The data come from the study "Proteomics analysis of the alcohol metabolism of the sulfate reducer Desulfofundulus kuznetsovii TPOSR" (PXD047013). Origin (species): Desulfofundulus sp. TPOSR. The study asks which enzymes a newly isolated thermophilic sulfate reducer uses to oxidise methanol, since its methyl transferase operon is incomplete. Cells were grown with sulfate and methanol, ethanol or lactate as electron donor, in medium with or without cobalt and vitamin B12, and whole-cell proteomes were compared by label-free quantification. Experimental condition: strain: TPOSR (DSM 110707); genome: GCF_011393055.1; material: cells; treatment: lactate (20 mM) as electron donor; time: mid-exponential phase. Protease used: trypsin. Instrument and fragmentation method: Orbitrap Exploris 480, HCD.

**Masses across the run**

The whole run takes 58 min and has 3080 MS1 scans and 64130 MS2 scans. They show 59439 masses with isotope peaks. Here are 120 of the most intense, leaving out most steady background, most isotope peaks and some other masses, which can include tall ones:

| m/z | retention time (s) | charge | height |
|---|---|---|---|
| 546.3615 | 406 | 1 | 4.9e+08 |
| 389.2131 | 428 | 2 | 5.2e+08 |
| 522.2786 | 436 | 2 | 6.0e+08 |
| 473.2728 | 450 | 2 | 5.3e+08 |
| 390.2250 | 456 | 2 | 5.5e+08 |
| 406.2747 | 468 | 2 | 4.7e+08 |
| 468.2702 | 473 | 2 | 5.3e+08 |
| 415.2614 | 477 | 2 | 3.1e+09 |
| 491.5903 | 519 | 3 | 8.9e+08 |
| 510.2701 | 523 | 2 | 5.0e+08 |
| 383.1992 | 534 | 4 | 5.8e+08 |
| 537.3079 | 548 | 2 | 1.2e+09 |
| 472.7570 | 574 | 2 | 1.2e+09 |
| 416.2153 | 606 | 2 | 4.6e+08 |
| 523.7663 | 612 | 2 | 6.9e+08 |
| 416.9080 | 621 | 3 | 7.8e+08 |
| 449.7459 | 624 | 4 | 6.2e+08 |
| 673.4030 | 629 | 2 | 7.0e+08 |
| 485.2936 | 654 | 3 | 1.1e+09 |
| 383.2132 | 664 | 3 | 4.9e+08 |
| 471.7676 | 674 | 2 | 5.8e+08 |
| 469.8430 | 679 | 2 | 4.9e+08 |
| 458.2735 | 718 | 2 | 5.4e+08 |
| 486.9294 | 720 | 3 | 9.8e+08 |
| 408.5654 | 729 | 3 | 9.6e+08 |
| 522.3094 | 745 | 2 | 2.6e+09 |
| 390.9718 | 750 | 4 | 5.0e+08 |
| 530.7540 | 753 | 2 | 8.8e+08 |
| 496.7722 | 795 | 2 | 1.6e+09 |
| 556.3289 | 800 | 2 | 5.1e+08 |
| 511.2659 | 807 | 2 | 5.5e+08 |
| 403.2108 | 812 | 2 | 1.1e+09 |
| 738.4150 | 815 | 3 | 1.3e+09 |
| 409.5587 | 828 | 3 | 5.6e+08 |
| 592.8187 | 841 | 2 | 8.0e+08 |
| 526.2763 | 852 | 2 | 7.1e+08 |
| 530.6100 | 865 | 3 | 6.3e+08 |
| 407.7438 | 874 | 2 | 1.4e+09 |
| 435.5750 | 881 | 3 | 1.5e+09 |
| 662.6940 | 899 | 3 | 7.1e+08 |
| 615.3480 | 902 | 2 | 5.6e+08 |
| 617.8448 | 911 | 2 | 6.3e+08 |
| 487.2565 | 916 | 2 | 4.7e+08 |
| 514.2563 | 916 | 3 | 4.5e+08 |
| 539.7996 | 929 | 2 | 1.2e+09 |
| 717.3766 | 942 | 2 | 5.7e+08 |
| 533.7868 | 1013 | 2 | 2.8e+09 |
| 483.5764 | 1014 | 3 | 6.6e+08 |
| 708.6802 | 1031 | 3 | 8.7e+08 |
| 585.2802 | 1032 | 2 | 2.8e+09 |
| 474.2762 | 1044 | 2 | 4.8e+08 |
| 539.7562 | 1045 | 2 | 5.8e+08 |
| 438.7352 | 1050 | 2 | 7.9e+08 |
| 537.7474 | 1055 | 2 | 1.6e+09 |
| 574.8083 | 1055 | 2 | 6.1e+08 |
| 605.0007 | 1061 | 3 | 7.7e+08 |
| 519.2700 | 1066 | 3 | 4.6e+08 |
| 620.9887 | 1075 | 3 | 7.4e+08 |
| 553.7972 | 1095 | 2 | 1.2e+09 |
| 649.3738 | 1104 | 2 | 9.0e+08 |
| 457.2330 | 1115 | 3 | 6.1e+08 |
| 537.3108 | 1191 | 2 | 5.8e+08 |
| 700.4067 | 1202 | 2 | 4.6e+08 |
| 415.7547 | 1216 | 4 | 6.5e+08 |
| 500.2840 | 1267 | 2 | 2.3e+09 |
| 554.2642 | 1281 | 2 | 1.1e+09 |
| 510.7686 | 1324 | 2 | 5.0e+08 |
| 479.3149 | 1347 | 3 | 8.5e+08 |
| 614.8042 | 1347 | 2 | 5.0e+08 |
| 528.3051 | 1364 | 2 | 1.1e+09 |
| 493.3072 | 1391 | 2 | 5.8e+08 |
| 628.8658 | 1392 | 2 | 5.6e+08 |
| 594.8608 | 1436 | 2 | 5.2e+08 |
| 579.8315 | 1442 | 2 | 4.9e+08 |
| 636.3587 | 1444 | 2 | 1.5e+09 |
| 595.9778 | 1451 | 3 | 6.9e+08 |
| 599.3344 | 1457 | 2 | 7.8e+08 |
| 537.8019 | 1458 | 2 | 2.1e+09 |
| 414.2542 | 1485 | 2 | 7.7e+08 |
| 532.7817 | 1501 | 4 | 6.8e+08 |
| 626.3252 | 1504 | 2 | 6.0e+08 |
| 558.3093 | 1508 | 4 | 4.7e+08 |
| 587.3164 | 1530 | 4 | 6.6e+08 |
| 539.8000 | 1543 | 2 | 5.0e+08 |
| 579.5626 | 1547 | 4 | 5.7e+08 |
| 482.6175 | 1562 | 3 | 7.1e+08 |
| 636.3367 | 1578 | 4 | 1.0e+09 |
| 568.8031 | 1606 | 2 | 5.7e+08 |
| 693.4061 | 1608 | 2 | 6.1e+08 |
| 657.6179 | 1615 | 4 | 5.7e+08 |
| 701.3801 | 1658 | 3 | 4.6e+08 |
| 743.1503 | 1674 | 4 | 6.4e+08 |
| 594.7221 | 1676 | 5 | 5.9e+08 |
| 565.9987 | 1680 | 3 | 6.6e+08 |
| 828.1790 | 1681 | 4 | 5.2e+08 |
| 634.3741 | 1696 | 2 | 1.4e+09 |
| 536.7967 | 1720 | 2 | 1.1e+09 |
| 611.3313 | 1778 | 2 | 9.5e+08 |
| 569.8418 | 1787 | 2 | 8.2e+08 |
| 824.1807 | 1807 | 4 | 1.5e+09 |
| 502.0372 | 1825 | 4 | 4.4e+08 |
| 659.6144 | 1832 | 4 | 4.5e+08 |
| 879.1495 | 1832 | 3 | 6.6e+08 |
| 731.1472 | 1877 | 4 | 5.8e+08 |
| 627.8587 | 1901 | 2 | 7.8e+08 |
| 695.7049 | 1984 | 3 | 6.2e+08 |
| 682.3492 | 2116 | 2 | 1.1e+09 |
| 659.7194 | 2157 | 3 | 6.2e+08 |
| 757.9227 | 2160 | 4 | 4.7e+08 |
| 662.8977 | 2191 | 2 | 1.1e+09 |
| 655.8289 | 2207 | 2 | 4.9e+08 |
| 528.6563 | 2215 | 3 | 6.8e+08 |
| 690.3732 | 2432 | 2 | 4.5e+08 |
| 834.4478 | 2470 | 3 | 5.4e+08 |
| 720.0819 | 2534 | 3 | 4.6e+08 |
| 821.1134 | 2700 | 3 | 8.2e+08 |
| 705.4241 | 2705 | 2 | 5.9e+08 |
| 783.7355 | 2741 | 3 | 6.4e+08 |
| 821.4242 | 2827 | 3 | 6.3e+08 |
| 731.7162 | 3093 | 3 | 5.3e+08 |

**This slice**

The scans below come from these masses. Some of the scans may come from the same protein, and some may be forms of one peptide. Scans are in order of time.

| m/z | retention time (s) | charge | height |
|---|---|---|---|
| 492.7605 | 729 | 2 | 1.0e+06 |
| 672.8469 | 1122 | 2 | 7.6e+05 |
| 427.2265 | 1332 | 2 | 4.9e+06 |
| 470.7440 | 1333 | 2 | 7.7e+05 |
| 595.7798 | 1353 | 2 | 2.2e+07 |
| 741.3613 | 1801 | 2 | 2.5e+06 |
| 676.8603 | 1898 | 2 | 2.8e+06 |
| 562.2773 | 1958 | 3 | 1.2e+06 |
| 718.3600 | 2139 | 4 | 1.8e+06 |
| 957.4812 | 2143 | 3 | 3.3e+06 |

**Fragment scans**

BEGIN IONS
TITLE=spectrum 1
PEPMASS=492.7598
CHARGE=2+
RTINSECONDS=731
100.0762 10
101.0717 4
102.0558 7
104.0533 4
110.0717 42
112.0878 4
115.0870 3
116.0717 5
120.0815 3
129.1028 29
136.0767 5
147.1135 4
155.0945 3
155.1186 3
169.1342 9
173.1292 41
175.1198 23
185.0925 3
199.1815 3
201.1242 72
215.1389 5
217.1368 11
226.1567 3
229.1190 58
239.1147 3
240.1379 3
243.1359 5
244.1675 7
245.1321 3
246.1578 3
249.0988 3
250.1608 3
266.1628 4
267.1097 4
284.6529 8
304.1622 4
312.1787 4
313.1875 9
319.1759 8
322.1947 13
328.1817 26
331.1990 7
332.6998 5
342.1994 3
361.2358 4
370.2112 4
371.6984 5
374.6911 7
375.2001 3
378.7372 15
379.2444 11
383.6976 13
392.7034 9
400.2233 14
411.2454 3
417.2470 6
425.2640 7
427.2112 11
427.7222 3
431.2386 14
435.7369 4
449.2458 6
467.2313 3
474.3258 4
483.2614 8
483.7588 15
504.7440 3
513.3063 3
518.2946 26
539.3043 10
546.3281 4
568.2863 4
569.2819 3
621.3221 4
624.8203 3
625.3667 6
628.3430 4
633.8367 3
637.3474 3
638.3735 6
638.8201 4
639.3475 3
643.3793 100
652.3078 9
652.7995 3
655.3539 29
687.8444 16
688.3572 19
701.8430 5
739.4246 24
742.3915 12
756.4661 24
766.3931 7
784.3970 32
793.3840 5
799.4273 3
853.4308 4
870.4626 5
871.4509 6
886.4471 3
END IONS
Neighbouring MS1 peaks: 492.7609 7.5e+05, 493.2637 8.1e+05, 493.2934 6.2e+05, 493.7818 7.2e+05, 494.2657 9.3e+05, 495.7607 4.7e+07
Proposed peptide: SLEHTLER
Assignment confidence: very high, 99%
Source protein: Replication-associated recombination protein A (SAMN02745219_02289, A0A1M6IDP9, Desulfofundulus thermosubterraneus)
Annotated peaks: y_1+ (175.1198), y_2+ (304.1622), y_3+ (417.2470), y_4+ (518.2946), y_5+ (655.3539), y_5++ (328.1817), y_6+ (784.3970), y_6++ (392.7034), y_7++ (449.2458), b_2+ (201.1242), b_4+ (467.2313), y_3-NH3+ (400.2233), y_5-H2O+ (637.3474), y_5-H2O++ (319.1759), y_6-H2O+ (766.3931), y_6-H2O++ (383.6976), a_2+ (173.1292), parent-H2O++ (483.7588), Imm-E (102.0558), Imm-H (110.0717), Imm-R-NH3 (112.0878)

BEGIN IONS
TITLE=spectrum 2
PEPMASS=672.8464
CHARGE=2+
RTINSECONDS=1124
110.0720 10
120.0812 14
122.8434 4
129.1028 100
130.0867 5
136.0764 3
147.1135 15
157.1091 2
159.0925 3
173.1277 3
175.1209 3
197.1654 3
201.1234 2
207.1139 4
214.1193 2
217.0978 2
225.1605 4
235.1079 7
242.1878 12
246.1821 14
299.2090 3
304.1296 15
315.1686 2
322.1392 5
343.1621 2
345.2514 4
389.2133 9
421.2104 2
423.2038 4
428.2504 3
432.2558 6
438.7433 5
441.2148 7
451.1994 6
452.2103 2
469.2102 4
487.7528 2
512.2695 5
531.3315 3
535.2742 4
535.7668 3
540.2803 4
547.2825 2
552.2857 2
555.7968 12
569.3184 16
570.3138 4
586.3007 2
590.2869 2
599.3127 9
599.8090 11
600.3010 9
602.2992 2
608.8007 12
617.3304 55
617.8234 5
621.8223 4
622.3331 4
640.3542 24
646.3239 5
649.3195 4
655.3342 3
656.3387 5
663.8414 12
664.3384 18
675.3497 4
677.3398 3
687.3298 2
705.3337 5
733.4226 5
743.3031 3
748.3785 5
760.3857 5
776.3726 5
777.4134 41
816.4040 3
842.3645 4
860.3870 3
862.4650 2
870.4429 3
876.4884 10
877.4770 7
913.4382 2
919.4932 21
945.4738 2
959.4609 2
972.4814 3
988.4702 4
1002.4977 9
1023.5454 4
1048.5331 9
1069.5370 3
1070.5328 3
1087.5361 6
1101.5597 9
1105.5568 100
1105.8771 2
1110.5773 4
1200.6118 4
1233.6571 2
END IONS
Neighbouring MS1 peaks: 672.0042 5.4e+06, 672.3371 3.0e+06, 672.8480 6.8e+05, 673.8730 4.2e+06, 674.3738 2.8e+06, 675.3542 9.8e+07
Proposed peptide: FSSFVHAHREK
Assignment confidence: very high, 99%
Source protein: Iron-sulfur cluster-binding protein (SAMN02745219_00336, A0A1M6B7J8, Desulfofundulus thermosubterraneus)
Annotated peaks: y_1+ (147.1135), y_3+ (432.2558), y_4+ (569.3184), y_5+ (640.3542), y_6+ (777.4134), y_6++ (389.2133), y_7+ (876.4884), y_7++ (438.7433), y_8+ (1023.5454), y_8++ (512.2695), y_9+ (1110.5773), y_9++ (555.7968), y_10++ (599.3127), b_2+ (235.1079), b_3+ (322.1392), b_4+ (469.2102), b_6+ (705.3337), b_7+ (776.3726), b_8+ (913.4382), b_9+ (1069.5370), b_9++ (535.2742), y_1-H2O+ (129.1028), y_1-NH3+ (130.0867), y_4-NH3+ (552.2857), y_5-H2O+ (622.3331), y_6-NH3+ (760.3857), y_9-NH3++ (547.2825), b_2-H2O+ (217.0978), b_3-H2O+ (304.1296), b_4-H2O+ (451.1994), b_6-H2O+ (687.3298), a_2+ (207.1139), a_4+ (441.2148), a_6+ (677.3398), a_7+ (748.3785), parent-H2O++ (663.8414), parent-NH3++ (664.3384), int SSFV (421.2104), Imm-H (110.0720), Imm-F (120.0812), y_10++ isotope (599.8090), b_9+ isotope (1070.5328)

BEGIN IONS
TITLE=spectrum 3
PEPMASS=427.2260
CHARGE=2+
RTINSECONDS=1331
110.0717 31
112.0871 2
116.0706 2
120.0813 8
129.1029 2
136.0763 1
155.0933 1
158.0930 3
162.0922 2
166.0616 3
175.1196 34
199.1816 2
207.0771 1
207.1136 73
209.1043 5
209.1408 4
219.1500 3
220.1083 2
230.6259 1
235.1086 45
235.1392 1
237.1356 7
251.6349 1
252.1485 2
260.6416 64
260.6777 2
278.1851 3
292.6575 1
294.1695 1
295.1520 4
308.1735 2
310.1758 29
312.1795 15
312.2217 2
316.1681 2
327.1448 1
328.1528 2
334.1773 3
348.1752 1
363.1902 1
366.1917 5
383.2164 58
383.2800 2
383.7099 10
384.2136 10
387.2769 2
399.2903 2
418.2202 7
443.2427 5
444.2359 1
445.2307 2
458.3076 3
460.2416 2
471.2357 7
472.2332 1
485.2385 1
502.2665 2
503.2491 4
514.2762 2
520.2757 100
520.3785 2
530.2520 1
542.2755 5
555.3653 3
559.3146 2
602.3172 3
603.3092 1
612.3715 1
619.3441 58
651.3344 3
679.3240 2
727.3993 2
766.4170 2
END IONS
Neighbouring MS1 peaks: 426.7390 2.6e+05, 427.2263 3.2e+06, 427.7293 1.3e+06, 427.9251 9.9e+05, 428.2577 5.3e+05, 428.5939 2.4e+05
Proposed peptide: SFVHAHR
Assignment confidence: very high, 99%
Source protein: Iron-sulfur cluster-binding protein (SAMN02745219_00336, A0A1M6B7J8, Desulfofundulus thermosubterraneus)
Annotated peaks: y_1+ (175.1196), y_2+ (312.1795), y_3+ (383.2164), y_4+ (520.2757), y_4++ (260.6416), y_5+ (619.3441), y_5++ (310.1758), y_6+ (766.4170), y_6++ (383.7099), b_2+ (235.1086), b_3+ (334.1773), b_4+ (471.2357), b_5+ (542.2755), y_1-NH3+ (158.0930), y_2-H2O+ (294.1695), y_2-NH3+ (295.1520), y_3-NH3+ (366.1917), y_4-H2O+ (502.2665), y_4-NH3+ (503.2491), y_5-NH3+ (602.3172), b_3-H2O+ (316.1681), a_2+ (207.1136), a_4+ (443.2427), a_5+ (514.2762), parent-H2O++ (418.2202), int HA (209.1043), int VH-CO (209.1408), int VH (237.1356), int VHA (308.1735), int VHAH (445.2307), Imm-H (110.0717), Imm-R-NH3 (112.0871), Imm-F (120.0813)

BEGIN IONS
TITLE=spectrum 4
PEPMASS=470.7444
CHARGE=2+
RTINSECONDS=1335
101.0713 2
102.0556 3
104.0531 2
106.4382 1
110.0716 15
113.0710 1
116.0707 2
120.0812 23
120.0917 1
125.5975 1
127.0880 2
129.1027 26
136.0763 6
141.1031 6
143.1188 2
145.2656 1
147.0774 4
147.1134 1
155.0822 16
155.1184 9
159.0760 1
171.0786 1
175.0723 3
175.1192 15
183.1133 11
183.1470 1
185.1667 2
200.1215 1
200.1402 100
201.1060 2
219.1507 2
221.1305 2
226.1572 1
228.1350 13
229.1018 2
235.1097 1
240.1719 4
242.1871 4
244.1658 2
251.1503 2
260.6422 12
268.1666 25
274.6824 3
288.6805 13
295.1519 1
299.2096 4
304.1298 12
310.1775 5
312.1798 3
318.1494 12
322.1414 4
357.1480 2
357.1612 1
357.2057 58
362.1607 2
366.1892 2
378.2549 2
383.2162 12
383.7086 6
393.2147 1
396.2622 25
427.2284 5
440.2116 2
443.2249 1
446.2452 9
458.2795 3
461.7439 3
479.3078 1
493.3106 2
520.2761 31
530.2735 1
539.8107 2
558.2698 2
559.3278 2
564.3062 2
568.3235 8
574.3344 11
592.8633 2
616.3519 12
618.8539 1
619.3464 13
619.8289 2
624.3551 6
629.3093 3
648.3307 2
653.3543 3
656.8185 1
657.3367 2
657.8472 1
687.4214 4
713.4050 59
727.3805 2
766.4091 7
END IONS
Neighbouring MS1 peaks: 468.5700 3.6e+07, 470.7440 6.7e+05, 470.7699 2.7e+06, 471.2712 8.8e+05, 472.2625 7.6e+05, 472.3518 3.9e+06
Compared with scan 3, this peptide measures about 87.04 Da heavier. The two peak together, so the shorter may have broken off the longer in the ion source. Shared peaks include that scan's y_2+, y_3+, y_4+, y_4++, y_5+, y_5++, y_6+ and y_6++. Shifted by that mass: scan 3's b_2+ to 322.1414 (b_3+ here), b_4+ to 558.2698 (b_5+ here), b_5+ to 629.3093 (b_6+ here).
Proposed peptide: SSFVHAHR
Assignment confidence: very high, 99%
Source protein: Iron-sulfur cluster-binding protein (SAMN02745219_00336, A0A1M6B7J8, Desulfofundulus thermosubterraneus)
Annotated peaks: y_1+ (175.1192), y_2+ (312.1798), y_3+ (383.2162), y_4+ (520.2761), y_4++ (260.6422), y_5+ (619.3464), y_5++ (310.1775), y_6+ (766.4091), y_6++ (383.7086), y_7++ (427.2284), b_2+ (175.0723), b_3+ (322.1414), b_5+ (558.2698), b_6+ (629.3093), y_2-NH3+ (295.1519), y_3-NH3+ (366.1892), b_3-H2O+ (304.1298), a_2+ (147.0774), a_5+ (530.2735), parent-H2O++ (461.7439), Imm-H (110.0716), Imm-F (120.0812)

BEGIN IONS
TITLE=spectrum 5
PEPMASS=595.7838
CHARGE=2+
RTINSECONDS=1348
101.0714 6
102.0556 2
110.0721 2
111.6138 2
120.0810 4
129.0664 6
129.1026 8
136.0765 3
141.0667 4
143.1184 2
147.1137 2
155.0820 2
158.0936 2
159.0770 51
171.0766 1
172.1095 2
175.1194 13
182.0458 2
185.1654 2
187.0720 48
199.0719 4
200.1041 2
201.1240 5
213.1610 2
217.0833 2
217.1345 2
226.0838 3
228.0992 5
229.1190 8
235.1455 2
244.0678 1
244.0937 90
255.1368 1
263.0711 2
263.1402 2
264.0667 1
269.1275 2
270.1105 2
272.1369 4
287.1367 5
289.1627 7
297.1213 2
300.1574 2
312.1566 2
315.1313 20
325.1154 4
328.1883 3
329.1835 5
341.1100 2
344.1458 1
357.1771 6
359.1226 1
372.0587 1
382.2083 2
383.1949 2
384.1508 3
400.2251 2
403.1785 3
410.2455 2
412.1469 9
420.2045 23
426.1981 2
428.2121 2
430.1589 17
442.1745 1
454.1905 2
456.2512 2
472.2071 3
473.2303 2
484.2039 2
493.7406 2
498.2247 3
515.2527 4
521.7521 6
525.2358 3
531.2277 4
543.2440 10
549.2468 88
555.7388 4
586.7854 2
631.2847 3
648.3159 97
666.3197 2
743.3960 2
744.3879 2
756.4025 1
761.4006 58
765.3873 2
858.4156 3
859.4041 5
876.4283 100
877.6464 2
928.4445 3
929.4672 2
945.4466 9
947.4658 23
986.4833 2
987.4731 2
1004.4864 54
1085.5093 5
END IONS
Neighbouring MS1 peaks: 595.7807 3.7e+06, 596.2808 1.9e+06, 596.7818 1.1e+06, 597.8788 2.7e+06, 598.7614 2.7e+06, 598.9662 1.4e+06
Proposed peptide: DAGADLVEMNR
Assignment confidence: high, 90%
Source protein: Iron-sulfur cluster-binding protein (SAMN02745219_00336, A0A1M6B7J8, Desulfofundulus thermosubterraneus)
Annotated peaks: y_1+ (175.1194), y_2+ (289.1627), y_3+ (420.2045), y_4+ (549.2468), y_5+ (648.3159), y_6+ (761.4006), y_7+ (876.4283), y_8+ (947.4658), y_9+ (1004.4864), b_2+ (187.0720), b_3+ (244.0937), b_4+ (315.1313), b_5+ (430.1589), b_6+ (543.2440), y_1-NH3+ (158.0936), y_2-NH3+ (272.1369), y_3-NH3+ (403.1785), y_5-NH3+ (631.2847), y_6-H2O+ (743.3960), y_7-H2O+ (858.4156), y_7-NH3+ (859.4041), y_9-H2O+ (986.4833), y_9-H2O++ (493.7406), b_3-H2O+ (226.0838), b_4-H2O+ (297.1213), b_5-H2O+ (412.1469), b_6-H2O+ (525.2358), a_2+ (159.0770), a_4+ (287.1367), int AG-CO (101.0714), int AG (129.0664), int LV-CO (185.1654), int AGA (200.1041), int DL-CO (201.1240), int LV (213.1610), int DL (229.1190), int ADL (300.1574), int DLV (328.1883), int GADL (357.1771), Imm-E (102.0556)

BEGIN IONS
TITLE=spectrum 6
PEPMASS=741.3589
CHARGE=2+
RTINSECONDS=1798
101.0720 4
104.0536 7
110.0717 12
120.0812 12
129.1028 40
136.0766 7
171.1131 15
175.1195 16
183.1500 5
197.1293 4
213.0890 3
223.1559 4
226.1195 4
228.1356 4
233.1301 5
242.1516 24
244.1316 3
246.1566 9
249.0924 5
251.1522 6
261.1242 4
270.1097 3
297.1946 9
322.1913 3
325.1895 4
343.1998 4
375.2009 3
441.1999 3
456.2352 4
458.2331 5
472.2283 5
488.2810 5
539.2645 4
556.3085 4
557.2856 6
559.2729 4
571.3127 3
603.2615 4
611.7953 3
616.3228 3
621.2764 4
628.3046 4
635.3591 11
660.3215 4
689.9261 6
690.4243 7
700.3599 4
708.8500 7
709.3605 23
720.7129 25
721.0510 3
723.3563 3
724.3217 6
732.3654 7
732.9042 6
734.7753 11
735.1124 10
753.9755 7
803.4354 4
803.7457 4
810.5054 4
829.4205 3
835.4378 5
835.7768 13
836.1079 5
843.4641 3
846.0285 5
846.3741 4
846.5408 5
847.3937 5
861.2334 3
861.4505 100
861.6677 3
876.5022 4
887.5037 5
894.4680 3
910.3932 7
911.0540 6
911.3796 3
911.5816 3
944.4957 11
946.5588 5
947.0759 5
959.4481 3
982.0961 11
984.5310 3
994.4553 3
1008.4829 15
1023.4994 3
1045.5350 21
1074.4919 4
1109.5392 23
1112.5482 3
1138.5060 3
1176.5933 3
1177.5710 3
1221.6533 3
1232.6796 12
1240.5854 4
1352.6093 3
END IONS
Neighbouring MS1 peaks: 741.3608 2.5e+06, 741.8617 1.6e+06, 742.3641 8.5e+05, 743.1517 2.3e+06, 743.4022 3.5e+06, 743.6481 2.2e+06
Proposed peptide: LGAMTM[Oxidation]PEFLEAR
Assignment confidence: high, 90%
Source protein: Solute:Na+ symporter, SSS family (SAMN02745219_02828, A0A1M6KAJ2, Desulfofundulus thermosubterraneus)
Annotated peaks: y_1+ (175.1195), y_2+ (246.1566), y_3+ (375.2009), y_4+ (488.2810), y_5+ (635.3591), y_7+ (861.4505), y_8+ (1008.4829), y_9+ (1109.5392), y_10+ (1240.5854), b_2+ (171.1131), b_3+ (242.1516), b_6+ (621.2764), b_9+ (994.4553), y_9-CH4SO+ (1045.5350), y_10-H2O++ (611.7953), b_5-H2O+ (456.2352), b_6-H2O+ (603.2615), parent-CH4SO++ (709.3605), parent-H2O++ (732.3654), Imm-M (104.0536), Imm-F (120.0812)

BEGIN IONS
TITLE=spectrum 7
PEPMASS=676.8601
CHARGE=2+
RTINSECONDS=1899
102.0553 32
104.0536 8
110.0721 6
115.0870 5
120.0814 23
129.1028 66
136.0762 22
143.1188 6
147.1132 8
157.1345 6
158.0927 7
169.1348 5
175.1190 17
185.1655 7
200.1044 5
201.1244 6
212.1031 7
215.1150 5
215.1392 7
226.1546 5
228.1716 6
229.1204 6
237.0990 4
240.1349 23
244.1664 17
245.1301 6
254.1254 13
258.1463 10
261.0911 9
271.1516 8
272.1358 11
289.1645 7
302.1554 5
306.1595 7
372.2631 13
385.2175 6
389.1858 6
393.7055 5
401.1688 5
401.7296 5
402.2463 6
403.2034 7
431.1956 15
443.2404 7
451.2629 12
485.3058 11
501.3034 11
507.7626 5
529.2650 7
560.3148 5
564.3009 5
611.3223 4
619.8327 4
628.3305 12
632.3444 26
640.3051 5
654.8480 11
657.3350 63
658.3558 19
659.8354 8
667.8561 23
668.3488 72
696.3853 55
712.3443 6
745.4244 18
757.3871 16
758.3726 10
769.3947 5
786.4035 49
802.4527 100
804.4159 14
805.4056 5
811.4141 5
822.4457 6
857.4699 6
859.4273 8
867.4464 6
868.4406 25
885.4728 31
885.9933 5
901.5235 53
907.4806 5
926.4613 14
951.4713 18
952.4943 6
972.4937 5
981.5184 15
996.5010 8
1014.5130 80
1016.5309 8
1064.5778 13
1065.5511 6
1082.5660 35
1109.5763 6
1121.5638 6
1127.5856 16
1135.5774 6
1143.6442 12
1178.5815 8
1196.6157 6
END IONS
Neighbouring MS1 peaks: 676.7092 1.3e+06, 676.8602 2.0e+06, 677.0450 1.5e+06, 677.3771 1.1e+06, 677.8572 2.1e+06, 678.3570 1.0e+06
Proposed peptide: NRTLGDFFLGGR
Assignment confidence: very high, 99%
Source protein: Solute:Na+ symporter, SSS family (SAMN02745219_02828, A0A1M6KAJ2, Desulfofundulus thermosubterraneus)
Annotated peaks: y_1+ (175.1190), y_3+ (289.1645), y_4+ (402.2463), y_6+ (696.3853), y_7+ (811.4141), y_8+ (868.4406), y_9+ (981.5184), y_10+ (1082.5660), y_11++ (619.8327), b_2+ (271.1516), b_6+ (657.3350), b_8+ (951.4713), b_10+ (1121.5638), y_1-NH3+ (158.0927), y_2-NH3+ (215.1150), y_3-NH3+ (272.1358), y_4-NH3+ (385.2175), y_10-NH3+ (1065.5511), y_11-NH3++ (611.3223), b_2-NH3+ (254.1254), b_6-NH3+ (640.3051), b_7-H2O+ (786.4035), b_7-H2O++ (393.7055), parent-H2O++ (667.8561), parent-NH3++ (668.3488), Imm-F (120.0814)

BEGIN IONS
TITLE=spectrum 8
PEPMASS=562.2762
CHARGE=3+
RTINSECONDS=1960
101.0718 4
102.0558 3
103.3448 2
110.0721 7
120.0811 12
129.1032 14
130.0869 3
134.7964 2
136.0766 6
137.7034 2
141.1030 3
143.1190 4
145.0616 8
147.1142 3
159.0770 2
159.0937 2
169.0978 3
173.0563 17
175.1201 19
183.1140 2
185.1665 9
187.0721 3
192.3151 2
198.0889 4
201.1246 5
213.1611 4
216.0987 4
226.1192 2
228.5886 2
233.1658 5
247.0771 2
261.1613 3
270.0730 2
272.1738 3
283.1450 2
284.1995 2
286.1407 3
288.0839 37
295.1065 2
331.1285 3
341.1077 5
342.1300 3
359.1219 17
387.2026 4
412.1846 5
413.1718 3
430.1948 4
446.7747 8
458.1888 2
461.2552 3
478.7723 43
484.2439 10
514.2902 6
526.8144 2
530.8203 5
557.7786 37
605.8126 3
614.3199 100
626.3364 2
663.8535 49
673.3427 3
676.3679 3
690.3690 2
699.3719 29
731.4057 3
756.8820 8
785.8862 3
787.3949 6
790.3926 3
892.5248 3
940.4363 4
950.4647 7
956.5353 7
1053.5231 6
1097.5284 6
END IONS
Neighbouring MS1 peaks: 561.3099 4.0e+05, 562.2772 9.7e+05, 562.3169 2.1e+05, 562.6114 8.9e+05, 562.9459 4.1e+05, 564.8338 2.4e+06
Proposed peptide: DGDAVIFYNFRPDR
Assignment confidence: very high, 99%
Source protein: 2,3-bisphosphoglycerate-independent phosphoglycerate mutase (gpmI, A0A1M6C4R3, Desulfofundulus thermosubterraneus)
Annotated peaks: y_1+ (175.1201), y_3+ (387.2026), y_5+ (690.3690), y_7++ (484.2439), y_8++ (557.7786), y_9++ (614.3199), y_10++ (663.8535), y_11++ (699.3719), y_12++ (756.8820), b_2+ (173.0563), b_3+ (288.0839), b_4+ (359.1219), b_5+ (458.1888), y_5-NH3+ (673.3427), y_6-NH3+ (787.3949), y_8-NH3+ (1097.5284), y_9-NH3++ (605.8126), b_3-H2O+ (270.0730), b_4-H2O+ (341.1077), a_2+ (145.0616), a_4+ (331.1285), a_5+ (430.1948), int DA-CO (159.0770), int VI-CO (185.1665), int DA (187.0721), int VI (213.1611), int IF-CO (233.1658), int IF (261.1613), int AVI (284.1995), int DAV (286.1407), Imm-F (120.0811), Imm-Y (136.0766)

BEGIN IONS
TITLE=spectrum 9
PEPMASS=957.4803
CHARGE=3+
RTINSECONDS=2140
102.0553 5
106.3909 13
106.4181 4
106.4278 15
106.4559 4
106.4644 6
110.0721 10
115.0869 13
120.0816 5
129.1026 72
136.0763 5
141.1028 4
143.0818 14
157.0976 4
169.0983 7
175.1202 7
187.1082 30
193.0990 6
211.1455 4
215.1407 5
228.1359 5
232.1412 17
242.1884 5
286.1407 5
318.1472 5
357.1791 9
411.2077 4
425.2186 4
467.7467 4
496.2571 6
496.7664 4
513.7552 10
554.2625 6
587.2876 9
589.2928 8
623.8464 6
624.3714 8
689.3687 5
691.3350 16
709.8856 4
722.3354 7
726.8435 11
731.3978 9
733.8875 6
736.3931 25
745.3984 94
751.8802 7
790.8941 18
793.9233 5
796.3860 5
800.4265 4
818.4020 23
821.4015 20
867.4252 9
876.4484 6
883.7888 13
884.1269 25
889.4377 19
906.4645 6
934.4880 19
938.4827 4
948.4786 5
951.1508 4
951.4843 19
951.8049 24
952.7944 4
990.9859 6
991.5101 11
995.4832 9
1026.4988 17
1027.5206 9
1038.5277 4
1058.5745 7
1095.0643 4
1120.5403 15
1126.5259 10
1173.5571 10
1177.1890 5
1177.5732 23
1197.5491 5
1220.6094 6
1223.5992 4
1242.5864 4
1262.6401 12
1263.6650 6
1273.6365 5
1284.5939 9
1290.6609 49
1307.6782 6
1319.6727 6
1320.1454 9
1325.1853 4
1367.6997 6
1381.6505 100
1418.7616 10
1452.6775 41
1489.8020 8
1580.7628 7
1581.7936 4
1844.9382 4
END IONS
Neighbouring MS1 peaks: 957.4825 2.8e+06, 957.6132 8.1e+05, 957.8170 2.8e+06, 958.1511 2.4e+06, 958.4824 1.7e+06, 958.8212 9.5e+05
Proposed peptide: RAYEAMVLGEGLKAPSAM[Oxidation]QALEEAYR
Assignment confidence: very high, 99%
Source protein: 2,3-bisphosphoglycerate-independent phosphoglycerate mutase (gpmI, A0A1M6C4R3, Desulfofundulus thermosubterraneus)
Annotated peaks: y_1+ (175.1202), y_9+ (1126.5259), y_10+ (1197.5491), y_11+ (1284.5939), y_12+ (1381.6505), y_12++ (691.3350), y_13+ (1452.6775), y_13++ (726.8435), y_14+ (1580.7628), y_14++ (790.8941), b_6+ (722.3354), b_7+ (821.4015), b_7++ (411.2077), b_8+ (934.4880), b_8++ (467.7467), b_9+ (991.5101), b_9++ (496.2571), b_10+ (1120.5403), b_11+ (1177.5732), b_11++ (589.2928), b_12+ (1290.6609), b_13+ (1418.7616), b_13++ (709.8856), b_14+ (1489.8020), b_14++ (745.3984), b_15++ (793.9233), y_16-NH3++ (867.4252), b_12-NH3+ (1273.6365), b_14-H2O++ (736.3931), parent-H2O+++ (951.4843), parent-NH3+++ (951.8049), int AP-CO (141.1028), int AP (169.0983), int LK (242.1884), int LGEG (357.1791), Imm-E (102.0553), Imm-Y (136.0763)

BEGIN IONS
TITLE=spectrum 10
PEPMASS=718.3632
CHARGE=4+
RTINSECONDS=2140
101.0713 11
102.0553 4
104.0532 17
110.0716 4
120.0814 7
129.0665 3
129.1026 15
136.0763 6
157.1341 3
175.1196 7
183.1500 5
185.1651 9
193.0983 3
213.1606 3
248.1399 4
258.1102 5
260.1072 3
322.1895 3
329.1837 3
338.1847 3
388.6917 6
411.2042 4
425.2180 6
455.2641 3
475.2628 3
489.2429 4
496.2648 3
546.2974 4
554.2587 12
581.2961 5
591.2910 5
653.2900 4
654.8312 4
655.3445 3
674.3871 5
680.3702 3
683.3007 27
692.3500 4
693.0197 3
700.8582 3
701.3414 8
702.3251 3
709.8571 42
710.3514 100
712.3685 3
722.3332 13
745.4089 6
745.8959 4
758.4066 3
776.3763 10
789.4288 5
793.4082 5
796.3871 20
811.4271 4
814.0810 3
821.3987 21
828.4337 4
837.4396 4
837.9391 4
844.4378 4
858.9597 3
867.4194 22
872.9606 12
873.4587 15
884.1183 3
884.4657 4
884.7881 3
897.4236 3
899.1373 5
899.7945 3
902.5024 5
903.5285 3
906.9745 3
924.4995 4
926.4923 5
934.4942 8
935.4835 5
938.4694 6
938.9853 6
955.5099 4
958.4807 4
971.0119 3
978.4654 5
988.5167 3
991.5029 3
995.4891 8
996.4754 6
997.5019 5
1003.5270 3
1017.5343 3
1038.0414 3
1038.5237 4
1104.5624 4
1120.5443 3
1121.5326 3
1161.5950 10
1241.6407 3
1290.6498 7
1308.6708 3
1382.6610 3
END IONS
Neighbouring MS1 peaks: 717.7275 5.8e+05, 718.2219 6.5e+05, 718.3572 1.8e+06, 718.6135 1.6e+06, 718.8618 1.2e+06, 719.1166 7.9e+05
Same neutral mass as scan 9, at another charge and at about the same time. Shared peaks include that scan's b_7++, b_8+, b_9+, b_9++, b_10+, b_12+, b_14++ and y_1+.
Proposed peptide: RAYEAMVLGEGLKAPSAM[Oxidation]QALEEAYR
Assignment confidence: high, 90%
Source protein: 2,3-bisphosphoglycerate-independent phosphoglycerate mutase (gpmI, A0A1M6C4R3, Desulfofundulus thermosubterraneus)
Annotated peaks: y_1+ (175.1196), y_2+ (338.1847), b_5+ (591.2910), b_6+ (722.3332), b_7+ (821.3987), b_7++ (411.2042), b_8+ (934.4942), b_9+ (991.5029), b_9++ (496.2648), b_10+ (1120.5443), b_12+ (1290.6498), b_14++ (745.4089), b_16++ (837.4396), b_17++ (872.9606), y_16-NH3++ (867.4194), b_16-H2O++ (828.4337), a_7+ (793.4082), Imm-Q (101.0713), Imm-E (102.0553), Imm-M (104.0532), Imm-Y (136.0763), b_16++ isotope (837.9391), b_17++ isotope (873.4587)

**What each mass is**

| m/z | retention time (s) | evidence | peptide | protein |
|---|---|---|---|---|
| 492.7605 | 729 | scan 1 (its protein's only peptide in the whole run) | SLEHTLER | Replication-associated recombination protein A (A0A1M6IDP9) (rests on one peptide) |
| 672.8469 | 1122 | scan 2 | FSSFVHAHREK | Iron-sulfur cluster-binding protein (A0A1M6B7J8) |
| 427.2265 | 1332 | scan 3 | SFVHAHR | Iron-sulfur cluster-binding protein (A0A1M6B7J8) |
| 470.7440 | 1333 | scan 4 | SSFVHAHR | Iron-sulfur cluster-binding protein (A0A1M6B7J8) |
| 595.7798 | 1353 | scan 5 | DAGADLVEMNR | Iron-sulfur cluster-binding protein (A0A1M6B7J8) |
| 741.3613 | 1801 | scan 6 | LGAMTM[Oxidation]PEFLEAR | Solute:Na+ symporter, SSS family (A0A1M6KAJ2) |
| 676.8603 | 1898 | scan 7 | NRTLGDFFLGGR | Solute:Na+ symporter, SSS family (A0A1M6KAJ2) |
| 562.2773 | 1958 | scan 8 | DGDAVIFYNFRPDR | gpmI |
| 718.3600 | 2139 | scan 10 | RAYEAMVLGEGLKAPSAM[Oxidation]QALEEAYR | gpmI |
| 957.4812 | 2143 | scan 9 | RAYEAMVLGEGLKAPSAM[Oxidation]QALEEAYR | gpmI |

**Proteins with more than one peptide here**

- Scans 2, 3, 4 and 5: 4 peptides of Iron-sulfur cluster-binding protein (SAMN02745219_00336, A0A1M6B7J8, Desulfofundulus thermosubterraneus). These scans cover residues 583-593 and 629-639 of its 718 residues.
- Scans 6 and 7: 2 peptides of Solute:Na+ symporter, SSS family (SAMN02745219_02828, A0A1M6KAJ2, Desulfofundulus thermosubterraneus). These scans cover residues 24-35 and 101-113 of its 506 residues.
- Scans 8, 9 and 10: 2 peptides of 2,3-bisphosphoglycerate-independent phosphoglycerate mutase (gpmI, A0A1M6C4R3, Desulfofundulus thermosubterraneus). These scans cover residues 202-227 and 252-265 of its 515 residues.